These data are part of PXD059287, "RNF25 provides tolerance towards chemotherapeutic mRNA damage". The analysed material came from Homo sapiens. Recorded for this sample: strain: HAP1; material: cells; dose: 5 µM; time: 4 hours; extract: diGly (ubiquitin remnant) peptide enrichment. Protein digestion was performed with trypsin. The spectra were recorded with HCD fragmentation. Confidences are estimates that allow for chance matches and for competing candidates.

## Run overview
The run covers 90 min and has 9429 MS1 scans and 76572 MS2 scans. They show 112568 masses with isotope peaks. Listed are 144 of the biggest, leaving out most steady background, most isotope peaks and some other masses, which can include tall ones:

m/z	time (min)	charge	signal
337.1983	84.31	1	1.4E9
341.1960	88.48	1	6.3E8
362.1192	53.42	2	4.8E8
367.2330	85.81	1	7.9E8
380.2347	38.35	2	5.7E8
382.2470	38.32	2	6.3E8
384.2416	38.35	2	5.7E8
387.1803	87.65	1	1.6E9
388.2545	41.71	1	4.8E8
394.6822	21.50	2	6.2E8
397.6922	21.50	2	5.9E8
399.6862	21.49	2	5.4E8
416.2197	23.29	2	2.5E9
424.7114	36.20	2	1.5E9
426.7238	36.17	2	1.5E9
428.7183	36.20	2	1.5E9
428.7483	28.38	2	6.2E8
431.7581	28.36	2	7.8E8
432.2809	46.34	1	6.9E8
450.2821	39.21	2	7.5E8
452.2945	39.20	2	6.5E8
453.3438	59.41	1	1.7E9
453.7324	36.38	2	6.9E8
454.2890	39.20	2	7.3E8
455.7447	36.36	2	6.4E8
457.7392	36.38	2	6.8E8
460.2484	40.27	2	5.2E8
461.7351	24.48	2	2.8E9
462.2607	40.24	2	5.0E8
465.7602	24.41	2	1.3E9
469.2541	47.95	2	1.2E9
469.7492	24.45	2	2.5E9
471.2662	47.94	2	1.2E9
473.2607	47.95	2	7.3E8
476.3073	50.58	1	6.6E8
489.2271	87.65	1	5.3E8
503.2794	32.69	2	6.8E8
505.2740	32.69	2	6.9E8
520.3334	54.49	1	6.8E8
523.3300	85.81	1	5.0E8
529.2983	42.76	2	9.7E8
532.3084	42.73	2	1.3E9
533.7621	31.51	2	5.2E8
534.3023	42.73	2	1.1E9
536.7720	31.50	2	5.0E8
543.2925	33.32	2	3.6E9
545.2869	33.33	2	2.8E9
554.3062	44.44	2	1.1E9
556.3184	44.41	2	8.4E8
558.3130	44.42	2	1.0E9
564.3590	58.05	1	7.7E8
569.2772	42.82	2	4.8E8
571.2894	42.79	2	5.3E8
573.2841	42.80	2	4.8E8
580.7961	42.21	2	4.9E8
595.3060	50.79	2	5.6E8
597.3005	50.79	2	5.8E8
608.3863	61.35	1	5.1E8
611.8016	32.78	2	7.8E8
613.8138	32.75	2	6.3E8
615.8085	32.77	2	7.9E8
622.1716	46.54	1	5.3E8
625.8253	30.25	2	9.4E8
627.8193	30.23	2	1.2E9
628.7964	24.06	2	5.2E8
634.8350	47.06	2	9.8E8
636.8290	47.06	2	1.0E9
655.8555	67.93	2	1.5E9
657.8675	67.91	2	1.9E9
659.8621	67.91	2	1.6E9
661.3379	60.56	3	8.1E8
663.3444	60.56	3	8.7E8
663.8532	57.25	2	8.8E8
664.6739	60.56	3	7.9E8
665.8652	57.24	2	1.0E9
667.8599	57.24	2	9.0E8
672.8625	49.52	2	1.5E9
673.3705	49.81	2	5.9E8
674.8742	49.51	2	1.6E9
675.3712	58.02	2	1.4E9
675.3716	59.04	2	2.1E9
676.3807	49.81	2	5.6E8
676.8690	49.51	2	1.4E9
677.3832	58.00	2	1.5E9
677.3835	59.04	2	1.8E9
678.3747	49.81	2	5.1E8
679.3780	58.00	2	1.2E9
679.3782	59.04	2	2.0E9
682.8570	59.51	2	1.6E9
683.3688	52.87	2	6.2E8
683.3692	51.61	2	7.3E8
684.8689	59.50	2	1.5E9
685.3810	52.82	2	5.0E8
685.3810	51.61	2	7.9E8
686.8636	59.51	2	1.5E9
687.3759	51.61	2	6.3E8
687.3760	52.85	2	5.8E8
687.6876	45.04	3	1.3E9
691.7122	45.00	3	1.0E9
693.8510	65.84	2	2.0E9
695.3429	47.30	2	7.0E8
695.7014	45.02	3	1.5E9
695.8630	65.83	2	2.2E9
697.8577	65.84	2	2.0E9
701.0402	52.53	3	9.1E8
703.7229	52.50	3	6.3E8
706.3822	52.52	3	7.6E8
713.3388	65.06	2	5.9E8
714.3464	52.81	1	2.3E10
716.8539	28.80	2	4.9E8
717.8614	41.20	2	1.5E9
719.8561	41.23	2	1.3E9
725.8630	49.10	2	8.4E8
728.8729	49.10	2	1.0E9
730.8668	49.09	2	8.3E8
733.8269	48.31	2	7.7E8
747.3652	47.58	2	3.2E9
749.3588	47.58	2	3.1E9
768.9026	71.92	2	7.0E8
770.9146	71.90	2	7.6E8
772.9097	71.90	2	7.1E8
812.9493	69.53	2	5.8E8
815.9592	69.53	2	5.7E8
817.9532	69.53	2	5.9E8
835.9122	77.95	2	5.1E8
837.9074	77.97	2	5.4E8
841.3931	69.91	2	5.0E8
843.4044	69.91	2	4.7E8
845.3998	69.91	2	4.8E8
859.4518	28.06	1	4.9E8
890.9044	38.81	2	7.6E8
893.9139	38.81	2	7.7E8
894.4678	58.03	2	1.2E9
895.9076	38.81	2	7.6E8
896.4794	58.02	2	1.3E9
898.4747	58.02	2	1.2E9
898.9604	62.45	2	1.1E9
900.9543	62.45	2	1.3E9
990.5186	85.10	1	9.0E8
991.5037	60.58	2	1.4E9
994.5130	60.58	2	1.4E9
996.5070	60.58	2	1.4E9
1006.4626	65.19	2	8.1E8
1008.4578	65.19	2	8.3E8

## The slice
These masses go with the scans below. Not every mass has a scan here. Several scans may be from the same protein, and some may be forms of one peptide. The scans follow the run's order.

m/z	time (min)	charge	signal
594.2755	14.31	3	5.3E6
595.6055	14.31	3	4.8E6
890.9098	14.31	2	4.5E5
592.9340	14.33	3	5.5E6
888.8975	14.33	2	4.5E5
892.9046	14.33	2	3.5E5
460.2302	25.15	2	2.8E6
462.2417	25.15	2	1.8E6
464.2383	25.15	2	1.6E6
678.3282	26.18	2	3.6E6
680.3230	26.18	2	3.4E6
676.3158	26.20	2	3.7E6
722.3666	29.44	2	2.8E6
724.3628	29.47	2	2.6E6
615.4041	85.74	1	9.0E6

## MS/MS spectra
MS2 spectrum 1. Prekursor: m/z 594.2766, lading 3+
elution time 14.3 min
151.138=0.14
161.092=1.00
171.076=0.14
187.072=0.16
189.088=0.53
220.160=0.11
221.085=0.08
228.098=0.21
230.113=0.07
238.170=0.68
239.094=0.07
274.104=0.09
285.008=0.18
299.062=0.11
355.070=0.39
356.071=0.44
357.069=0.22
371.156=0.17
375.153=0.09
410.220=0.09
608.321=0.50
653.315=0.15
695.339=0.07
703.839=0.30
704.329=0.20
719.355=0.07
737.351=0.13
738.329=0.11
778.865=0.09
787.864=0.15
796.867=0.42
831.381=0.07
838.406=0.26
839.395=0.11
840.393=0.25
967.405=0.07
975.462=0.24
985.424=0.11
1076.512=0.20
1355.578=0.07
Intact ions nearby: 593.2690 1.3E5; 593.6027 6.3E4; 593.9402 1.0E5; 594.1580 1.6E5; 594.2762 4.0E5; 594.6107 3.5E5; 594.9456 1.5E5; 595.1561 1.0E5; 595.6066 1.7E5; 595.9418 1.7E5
Peaks accounted for: 151.138 y1, 161.092 a2, 171.076 b2-H2O, 187.072 int. GE, 189.088 b2, 220.160 y2-H2O, 228.098 b3-H2O, 230.113 int. TQ, 238.170 y2, 274.104 int. SGE, 371.156 int. PTGD, 375.153 b4, 410.220 y4, 608.321 y6, 653.315 y12^2+, 695.339 y13-NH3^2+, 703.839 y13^2+, 719.355 y7-H2O, 737.351 y7, 787.864 y15-H2O^2+, 796.867 y15^2+, 831.381 y16-H2O^2+, 838.406 y8, 840.393 y16^2+, 975.462 y9, 1076.512 y10
Peptide: TSGETTQTHTEPTGDSK(+4.03)
Assignment confidence: confident, 99%
Protein: Proliferation marker protein Ki-67 (MKI67, P46013)

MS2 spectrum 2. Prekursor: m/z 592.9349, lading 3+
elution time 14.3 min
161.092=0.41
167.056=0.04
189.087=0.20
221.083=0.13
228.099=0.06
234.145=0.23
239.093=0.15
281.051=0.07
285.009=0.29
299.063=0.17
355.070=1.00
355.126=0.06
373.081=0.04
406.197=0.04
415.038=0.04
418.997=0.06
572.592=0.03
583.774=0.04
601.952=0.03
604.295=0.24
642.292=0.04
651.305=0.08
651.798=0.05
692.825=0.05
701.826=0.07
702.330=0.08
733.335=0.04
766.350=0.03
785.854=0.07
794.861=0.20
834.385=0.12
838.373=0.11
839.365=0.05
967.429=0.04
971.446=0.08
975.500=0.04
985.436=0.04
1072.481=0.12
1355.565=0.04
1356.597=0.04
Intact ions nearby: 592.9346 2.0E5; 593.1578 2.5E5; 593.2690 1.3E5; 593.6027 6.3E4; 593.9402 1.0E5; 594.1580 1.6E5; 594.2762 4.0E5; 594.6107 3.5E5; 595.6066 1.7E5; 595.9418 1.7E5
Compared with scan 1, the neutral mass is about 4.03 Da lighter. Shared peaks include scan 1's b2. Shifted by that mass: scan 1's y2 to 234.145, y4 to 406.197, y6 to 604.295, y7 to 733.335, y8 to 834.385.
Peaks accounted for: 161.092 a2, 189.087 b2, 228.099 b3-H2O, 234.145 y2, 406.197 y4, 604.295 y6, 642.292 y12-H2O^2+, 651.305 y12^2+, 692.825 y13-H2O^2+, 701.826 y13^2+, 702.330 y13^2+ M+1, 733.335 y7, 766.350 y14^2+, 785.854 y15-H2O^2+, 794.861 y15^2+, 834.385 y8, 838.373 y16^2+, 971.446 y9, 1072.481 y10
Peptide: TSGETTQTHTEPTGDSK
Assignment confidence: confident, 99%
Protein: Proliferation marker protein Ki-67 (MKI67, P46013)

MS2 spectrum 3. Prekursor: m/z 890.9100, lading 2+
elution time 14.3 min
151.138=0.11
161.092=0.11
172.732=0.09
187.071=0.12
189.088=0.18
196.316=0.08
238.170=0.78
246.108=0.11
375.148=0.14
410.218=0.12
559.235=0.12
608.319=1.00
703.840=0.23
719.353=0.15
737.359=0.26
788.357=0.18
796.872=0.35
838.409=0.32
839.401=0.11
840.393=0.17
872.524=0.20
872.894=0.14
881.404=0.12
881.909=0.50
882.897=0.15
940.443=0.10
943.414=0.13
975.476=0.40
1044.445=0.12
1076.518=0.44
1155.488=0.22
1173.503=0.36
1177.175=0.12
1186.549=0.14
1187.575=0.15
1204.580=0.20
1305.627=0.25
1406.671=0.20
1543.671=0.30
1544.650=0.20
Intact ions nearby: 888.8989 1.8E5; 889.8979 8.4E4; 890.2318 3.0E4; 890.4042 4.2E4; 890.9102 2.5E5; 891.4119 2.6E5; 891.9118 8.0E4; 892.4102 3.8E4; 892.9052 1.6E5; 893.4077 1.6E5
Same neutral mass as scan 1, at another charge and at about the same time. The peaks in common include scan 1's y6, y7, y8, y9, y10, y13^2+, y15^2+ and y16^2+.
Peaks accounted for: 151.138 y1, 161.092 a2, 187.071 int. GE, 189.088 b2, 238.170 y2, 246.108 b3, 375.148 b4, 410.218 y4, 559.235 b6-H2O, 608.319 y6, 703.840 y13^2+, 719.353 y7-H2O, 737.359 y7, 796.872 y15^2+, 838.409 y8, 840.393 y16^2+, 881.909 prec-H2O^2+, 943.414 b9, 975.476 y9, 1076.518 y10, 1155.488 b11-H2O, 1173.503 b11, 1204.580 y11, 1305.627 y12, 1406.671 y13, 1543.671 b15
Peptide: TSGETTQTHTEPTGDSK(+4.03)
Assignment confidence: confident, 99%
Protein: Proliferation marker protein Ki-67 (MKI67, P46013)

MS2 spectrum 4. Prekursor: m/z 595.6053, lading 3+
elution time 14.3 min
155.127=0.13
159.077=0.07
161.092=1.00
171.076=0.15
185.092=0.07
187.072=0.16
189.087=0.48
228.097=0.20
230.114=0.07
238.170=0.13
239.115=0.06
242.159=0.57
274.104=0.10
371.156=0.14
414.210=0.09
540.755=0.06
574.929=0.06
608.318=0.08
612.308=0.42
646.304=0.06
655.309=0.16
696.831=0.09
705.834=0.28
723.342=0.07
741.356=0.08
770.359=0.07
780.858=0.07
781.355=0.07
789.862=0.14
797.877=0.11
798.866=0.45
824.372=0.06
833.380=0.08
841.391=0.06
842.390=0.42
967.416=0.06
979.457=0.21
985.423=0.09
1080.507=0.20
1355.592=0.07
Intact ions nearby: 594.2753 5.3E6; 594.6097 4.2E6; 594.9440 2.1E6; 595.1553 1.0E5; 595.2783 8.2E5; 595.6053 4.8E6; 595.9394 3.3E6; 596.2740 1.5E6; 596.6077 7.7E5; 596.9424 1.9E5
Compared with scan 2, the neutral mass is about 8.01 Da heavier. The peaks in common include scan 2's b2. Shifted by that mass: scan 2's y2 to 242.159, y4 to 414.210, y6 to 612.308, y7 to 741.356, y9 to 979.457.
Peaks accounted for: 155.127 y1, 159.077 int. TG, 161.092 a2, 171.076 b2-H2O, 187.072 int. GE, 189.087 b2, 228.097 b3-H2O, 230.114 int. TQ, 239.115 int. TH, 242.159 y2, 274.104 int. SGE, 371.156 int. PTGD, 414.210 y4, 540.755 y10^2+, 612.308 y6, 646.304 y12-H2O^2+, 655.309 y12^2+, 696.831 y13-H2O^2+, 705.834 y13^2+, 723.342 y7-H2O, 741.356 y7, 770.359 y14^2+, 789.862 y15-H2O^2+, 798.866 y15^2+, 833.380 y16-H2O^2+, 979.457 y9, 1080.507 y10
Peptide: TSGETTQTHTEPTGDSK(+8.01)
Assignment confidence: confident, 99%
Protein: Proliferation marker protein Ki-67 (MKI67, P46013)

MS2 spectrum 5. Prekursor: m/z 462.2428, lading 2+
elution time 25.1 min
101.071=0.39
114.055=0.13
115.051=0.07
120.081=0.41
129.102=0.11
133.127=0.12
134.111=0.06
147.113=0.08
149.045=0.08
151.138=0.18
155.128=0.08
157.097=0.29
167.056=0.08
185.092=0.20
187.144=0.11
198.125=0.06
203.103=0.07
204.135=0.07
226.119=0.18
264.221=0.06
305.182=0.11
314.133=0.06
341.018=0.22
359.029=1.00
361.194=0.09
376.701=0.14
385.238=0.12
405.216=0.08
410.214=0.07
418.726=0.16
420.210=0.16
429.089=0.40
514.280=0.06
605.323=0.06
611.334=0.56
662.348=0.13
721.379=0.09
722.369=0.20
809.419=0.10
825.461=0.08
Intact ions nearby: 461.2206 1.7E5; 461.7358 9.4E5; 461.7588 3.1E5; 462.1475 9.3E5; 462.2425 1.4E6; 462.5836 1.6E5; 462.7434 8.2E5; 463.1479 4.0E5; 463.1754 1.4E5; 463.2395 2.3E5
Peaks accounted for: 101.071 imm(Q), 120.081 imm(F), 133.127 y1-H2O, 134.111 y1-NH3, 151.138 y1, 157.097 a2, 185.092 b2, 314.133 int. PES, 361.194 y6-H2O^2+, 385.238 y3, 410.214 y7-NH3^2+, 418.726 y7^2+, 514.280 y4, 611.334 y5, 721.379 y6-H2O, 722.369 y6-NH3
Peptide: SPQPESFK(+4.03)
Assignment confidence: confident, 99%
Protein: Proliferation marker protein Ki-67 (MKI67, P46013)

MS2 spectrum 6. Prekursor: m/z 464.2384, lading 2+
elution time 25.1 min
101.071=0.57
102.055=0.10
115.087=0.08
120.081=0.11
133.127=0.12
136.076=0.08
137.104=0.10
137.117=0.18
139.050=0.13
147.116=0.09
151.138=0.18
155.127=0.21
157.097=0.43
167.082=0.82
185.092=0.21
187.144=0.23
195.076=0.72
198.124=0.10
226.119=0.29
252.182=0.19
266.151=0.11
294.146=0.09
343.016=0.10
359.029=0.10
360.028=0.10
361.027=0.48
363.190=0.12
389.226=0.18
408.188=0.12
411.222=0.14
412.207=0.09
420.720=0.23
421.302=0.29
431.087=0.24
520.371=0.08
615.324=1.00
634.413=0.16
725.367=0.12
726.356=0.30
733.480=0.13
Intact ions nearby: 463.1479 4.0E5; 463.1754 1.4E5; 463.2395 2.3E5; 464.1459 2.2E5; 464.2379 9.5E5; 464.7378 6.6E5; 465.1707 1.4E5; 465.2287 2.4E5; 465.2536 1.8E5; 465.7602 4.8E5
Against scan 5, this peptide measures about 3.99 Da heavier. Recurring here: that scan's b2. Shifted by that mass, divided by the ion's charge: that scan's y1 to 155.127, y3 to 389.226, y5 to 615.324, y7^2+ to 420.720.
Peaks accounted for: 101.071 imm(Q), 102.055 imm(E), 120.081 imm(F), 137.117 y1-H2O, 155.127 y1, 157.097 a2, 167.082 b2-H2O, 185.092 b2, 198.124 int. PQ-CO, 226.119 int. PQ, 363.190 y6-H2O^2+, 389.226 y3, 412.207 y7-NH3^2+, 420.720 y7^2+, 615.324 y5, 725.367 y6-H2O, 726.356 y6-NH3
Peptide: SPQPESFK(+8.01)
Assignment confidence: confident, 99%
Protein: Proliferation marker protein Ki-67 (MKI67, P46013)

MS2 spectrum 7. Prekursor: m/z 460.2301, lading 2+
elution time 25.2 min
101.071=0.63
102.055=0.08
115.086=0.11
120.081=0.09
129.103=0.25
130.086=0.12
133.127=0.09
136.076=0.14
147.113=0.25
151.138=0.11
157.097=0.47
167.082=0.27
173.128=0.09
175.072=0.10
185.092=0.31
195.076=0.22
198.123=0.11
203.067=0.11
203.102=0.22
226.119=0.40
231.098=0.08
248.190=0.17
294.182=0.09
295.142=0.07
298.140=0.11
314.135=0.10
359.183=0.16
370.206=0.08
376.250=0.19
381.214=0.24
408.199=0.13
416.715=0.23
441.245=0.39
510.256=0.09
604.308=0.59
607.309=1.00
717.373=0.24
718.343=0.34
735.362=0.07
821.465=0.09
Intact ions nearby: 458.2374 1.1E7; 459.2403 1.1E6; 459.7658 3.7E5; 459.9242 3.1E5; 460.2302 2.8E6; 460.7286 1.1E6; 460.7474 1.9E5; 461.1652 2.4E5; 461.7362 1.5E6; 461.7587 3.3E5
Against scan 5, this peptide measures about 4.03 Da lighter. Shared peaks include scan 5's b2. Shifted by that mass, divided by the ion's charge: that scan's y1 to 147.113, y3 to 381.214, y4 to 510.256, y5 to 607.309, y7^2+ to 416.715.
Peaks accounted for: 101.071 imm(Q), 102.055 imm(E), 120.081 imm(F), 129.103 y1-H2O, 130.086 y1-NH3, 147.113 y1, 157.097 a2, 167.082 b2-H2O, 185.092 b2, 198.123 int. PQ-CO, 226.119 int. PQ, 294.182 y2, 295.142 b3-H2O, 314.135 int. PES, 359.183 y6-H2O^2+, 381.214 y3, 408.199 y7-NH3^2+, 416.715 y7^2+, 510.256 y4, 607.309 y5, 718.343 y6-NH3, 735.362 y6
Peptide: SPQPESFK
Assignment confidence: confident, 99%
Protein: Proliferation marker protein Ki-67 (MKI67, P46013)

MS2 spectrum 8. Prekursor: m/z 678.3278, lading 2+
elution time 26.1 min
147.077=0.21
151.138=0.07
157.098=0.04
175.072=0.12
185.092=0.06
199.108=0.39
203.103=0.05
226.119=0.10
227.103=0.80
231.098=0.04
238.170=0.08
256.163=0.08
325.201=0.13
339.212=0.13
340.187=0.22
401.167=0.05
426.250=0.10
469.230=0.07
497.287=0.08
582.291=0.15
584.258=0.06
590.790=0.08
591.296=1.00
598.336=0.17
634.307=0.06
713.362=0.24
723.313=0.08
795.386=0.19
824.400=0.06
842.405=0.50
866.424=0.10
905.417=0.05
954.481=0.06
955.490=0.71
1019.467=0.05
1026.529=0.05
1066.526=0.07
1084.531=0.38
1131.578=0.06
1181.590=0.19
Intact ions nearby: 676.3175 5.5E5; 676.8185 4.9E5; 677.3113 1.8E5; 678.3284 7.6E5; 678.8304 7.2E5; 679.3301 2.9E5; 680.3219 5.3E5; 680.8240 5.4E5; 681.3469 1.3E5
Peaks accounted for: 147.077 a2, 151.138 y1, 157.098 int. SP-CO, 175.072 b2, 185.092 int. SP, 199.108 int. PE-CO, 227.103 int. PE, 238.170 y2, 325.201 y3, 340.187 int. PEL, 401.167 b4, 426.250 y4, 469.230 int. PELE, 497.287 y5, 582.291 y11-H2O^2+, 584.258 int. PELED, 591.296 y11^2+, 598.336 y6, 713.362 y7, 824.400 y8-H2O, 842.405 y8, 955.490 y9, 1066.526 y10-H2O, 1084.531 y10, 1181.590 y11
Peptide: SSPELEDTATSSK(+4.03)
Assignment confidence: confident, 99%
Protein: Proliferation marker protein Ki-67 (MKI67, P46013)

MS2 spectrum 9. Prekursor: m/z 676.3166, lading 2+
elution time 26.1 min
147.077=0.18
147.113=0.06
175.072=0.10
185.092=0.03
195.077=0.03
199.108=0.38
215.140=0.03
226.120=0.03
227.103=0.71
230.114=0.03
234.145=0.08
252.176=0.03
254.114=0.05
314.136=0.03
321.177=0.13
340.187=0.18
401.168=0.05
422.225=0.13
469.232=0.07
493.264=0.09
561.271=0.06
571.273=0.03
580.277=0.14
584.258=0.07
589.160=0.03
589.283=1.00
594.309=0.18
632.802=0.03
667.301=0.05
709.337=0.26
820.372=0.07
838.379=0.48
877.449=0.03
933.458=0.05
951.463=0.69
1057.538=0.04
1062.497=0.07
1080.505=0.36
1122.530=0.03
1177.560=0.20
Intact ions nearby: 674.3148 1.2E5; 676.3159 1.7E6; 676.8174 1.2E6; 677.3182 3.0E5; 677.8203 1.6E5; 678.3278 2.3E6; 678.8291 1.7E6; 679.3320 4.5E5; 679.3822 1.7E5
Relative to scan 8, the neutral mass is about 4.02 Da lighter. Shared peaks include that scan's b2 and b4. Moved by the same mass: scan 8's y1 to 147.113, y2 to 234.145, y3 to 321.177, y4 to 422.225, y5 to 493.264.
Peaks accounted for: 147.077 a2, 147.113 y1, 175.072 b2, 185.092 int. SP, 199.108 int. PE-CO, 227.103 int. PE, 234.145 y2, 254.114 b3-H2O, 314.136 int. SPE, 321.177 y3, 340.187 int. PEL, 401.168 b4, 422.225 y4, 469.232 int. PELE, 493.264 y5, 580.277 y11-H2O^2+, 584.258 int. PELED, 589.283 y11^2+, 594.309 y6, 632.802 y12^2+, 709.337 y7, 820.372 y8-H2O, 838.379 y8, 933.458 y9-H2O, 951.463 y9, 1062.497 y10-H2O, 1080.505 y10, 1177.560 y11
Peptide: SSPELEDTATSSK
Assignment confidence: confident, 99%
Protein: Proliferation marker protein Ki-67 (MKI67, P46013)

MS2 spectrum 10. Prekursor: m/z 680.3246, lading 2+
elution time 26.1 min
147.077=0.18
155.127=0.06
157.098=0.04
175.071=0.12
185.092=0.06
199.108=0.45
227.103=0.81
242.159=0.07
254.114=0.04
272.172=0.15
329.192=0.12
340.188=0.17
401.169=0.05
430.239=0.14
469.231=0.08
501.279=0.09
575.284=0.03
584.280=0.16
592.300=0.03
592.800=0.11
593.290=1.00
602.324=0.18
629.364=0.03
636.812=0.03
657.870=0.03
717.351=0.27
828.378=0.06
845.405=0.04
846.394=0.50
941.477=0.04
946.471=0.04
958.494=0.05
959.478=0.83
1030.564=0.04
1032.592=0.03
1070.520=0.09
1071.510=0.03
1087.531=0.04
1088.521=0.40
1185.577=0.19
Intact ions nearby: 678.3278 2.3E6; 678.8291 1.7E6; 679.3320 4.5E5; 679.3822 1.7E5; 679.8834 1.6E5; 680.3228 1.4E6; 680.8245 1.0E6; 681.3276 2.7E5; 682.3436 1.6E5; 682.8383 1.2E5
Against scan 9, the neutral mass is about 8.02 Da heavier. Recurring here: scan 9's b2 and b4. Moved by the same mass: scan 9's y1 to 155.127, y2 to 242.159, y3 to 329.192, y4 to 430.239, y5 to 501.279.
Peaks accounted for: 147.077 a2, 155.127 y1, 157.098 int. SP-CO, 175.071 b2, 185.092 int. SP, 199.108 int. PE-CO, 227.103 int. PE, 242.159 y2, 254.114 b3-H2O, 329.192 y3, 340.188 int. PEL, 401.169 b4, 430.239 y4, 469.231 int. PELE, 501.279 y5, 584.280 y11-H2O^2+, 593.290 y11^2+, 602.324 y6, 636.812 y12^2+, 717.351 y7, 828.378 y8-H2O, 846.394 y8, 959.478 y9, 1070.520 y10-H2O, 1088.521 y10, 1185.577 y11
Peptide: SSPELEDTATSSK(+8.01)
Assignment confidence: confident, 99%
Protein: Proliferation marker protein Ki-67 (MKI67, P46013)

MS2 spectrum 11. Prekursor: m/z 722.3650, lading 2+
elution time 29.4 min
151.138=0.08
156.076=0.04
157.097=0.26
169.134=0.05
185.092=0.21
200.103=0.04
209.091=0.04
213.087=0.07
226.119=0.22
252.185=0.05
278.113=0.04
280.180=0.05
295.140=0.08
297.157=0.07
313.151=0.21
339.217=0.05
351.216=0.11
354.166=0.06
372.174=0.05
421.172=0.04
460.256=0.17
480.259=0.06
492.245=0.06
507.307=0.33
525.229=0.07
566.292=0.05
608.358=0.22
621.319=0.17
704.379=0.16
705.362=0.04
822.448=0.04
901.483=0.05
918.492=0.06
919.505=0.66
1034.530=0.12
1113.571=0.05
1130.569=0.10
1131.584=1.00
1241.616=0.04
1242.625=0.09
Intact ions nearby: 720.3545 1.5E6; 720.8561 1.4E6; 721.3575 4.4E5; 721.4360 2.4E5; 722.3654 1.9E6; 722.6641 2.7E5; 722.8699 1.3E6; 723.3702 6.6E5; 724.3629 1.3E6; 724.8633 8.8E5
Peaks accounted for: 151.138 y1, 157.097 a2, 185.092 b2, 213.087 int. PD, 226.119 int. PQ, 252.185 y2, 295.140 b3-H2O, 313.151 b3, 339.217 y3, 460.256 y9^2+, 507.307 y5, 525.229 b5, 566.292 y11^2+, 608.358 y6, 621.319 y12-H2O^2+, 705.362 y7-H2O, 822.448 y8, 901.483 y9-H2O, 919.505 y9, 1034.530 y10, 1113.571 y11-H2O, 1131.584 y11, 1241.616 y12-H2O, 1242.625 y12-NH3
Peptide: SPQPDPVDTPASTK(+4.03)
Assignment confidence: confident, 99%
Protein: Proliferation marker protein Ki-67 (MKI67, P46013)

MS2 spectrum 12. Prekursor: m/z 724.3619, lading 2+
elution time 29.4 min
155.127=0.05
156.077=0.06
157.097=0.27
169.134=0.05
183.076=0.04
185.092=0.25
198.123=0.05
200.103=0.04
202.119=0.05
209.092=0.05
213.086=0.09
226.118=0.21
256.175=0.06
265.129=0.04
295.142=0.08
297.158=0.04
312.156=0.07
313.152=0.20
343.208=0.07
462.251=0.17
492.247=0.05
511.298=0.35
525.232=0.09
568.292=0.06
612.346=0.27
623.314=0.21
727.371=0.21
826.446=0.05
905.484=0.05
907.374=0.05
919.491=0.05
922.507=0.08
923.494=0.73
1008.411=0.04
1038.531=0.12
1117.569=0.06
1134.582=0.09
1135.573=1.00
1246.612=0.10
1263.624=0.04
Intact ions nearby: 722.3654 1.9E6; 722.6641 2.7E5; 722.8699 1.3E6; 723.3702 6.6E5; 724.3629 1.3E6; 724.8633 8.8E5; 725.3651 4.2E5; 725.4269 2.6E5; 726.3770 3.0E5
Compared with scan 11, the neutral mass is about 3.99 Da heavier. The peaks in common include scan 11's b2, b3 and b5. Moved by the same mass: scan 11's y1 to 155.127, y2 to 256.175, y3 to 343.208, y5 to 511.298, y6 to 612.346.
Peaks accounted for: 155.127 y1, 157.097 a2, 185.092 b2, 198.123 int. PQ-CO, 213.086 int. PD, 226.118 int. PQ, 256.175 y2, 295.142 b3-H2O, 312.156 int. DPV, 313.152 b3, 343.208 y3, 462.251 y9^2+, 511.298 y5, 525.232 b5, 568.292 y11^2+, 612.346 y6, 623.314 y12-H2O^2+, 727.371 y7, 826.446 y8, 905.484 y9-H2O, 923.494 y9, 1038.531 y10, 1117.569 y11-H2O, 1135.573 y11, 1246.612 y12-NH3, 1263.624 y12
Peptide: SPQPDPVDTPASTK(+8.01)
Assignment confidence: confident, 99%
Protein: Proliferation marker protein Ki-67 (MKI67, P46013)

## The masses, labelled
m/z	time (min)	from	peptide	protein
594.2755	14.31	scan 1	TSGETTQTHTEPTGDSK(+4.03)	MKI67
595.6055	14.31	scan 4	TSGETTQTHTEPTGDSK(+8.01)	MKI67
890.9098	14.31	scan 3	TSGETTQTHTEPTGDSK(+4.03)	MKI67
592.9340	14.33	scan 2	TSGETTQTHTEPTGDSK	MKI67
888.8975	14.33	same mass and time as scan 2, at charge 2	TSGETTQTHTEPTGDSK	MKI67
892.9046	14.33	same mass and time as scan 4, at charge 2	TSGETTQTHTEPTGDSK(+8.01)	MKI67
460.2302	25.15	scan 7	SPQPESFK	MKI67
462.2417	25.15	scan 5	SPQPESFK(+4.03)	MKI67
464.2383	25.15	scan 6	SPQPESFK(+8.01)	MKI67
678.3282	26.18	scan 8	SSPELEDTATSSK(+4.03)	MKI67
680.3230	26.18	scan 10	SSPELEDTATSSK(+8.01)	MKI67
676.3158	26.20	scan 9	SSPELEDTATSSK	MKI67
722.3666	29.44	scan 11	SPQPDPVDTPASTK(+4.03)	MKI67
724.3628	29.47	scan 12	SPQPDPVDTPASTK(+8.01)	MKI67
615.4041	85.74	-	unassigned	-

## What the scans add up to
- Scans 1, 2, 3, 4, 5, 6, 7, 8, 9, 10, 11 and 12: 4 peptides of Proliferation marker protein Ki-67 (MKI67, P46013). These scans cover residues 2344-2357, 2466-2473, 2504-2520 and 2827-2839 of its 3256 residues.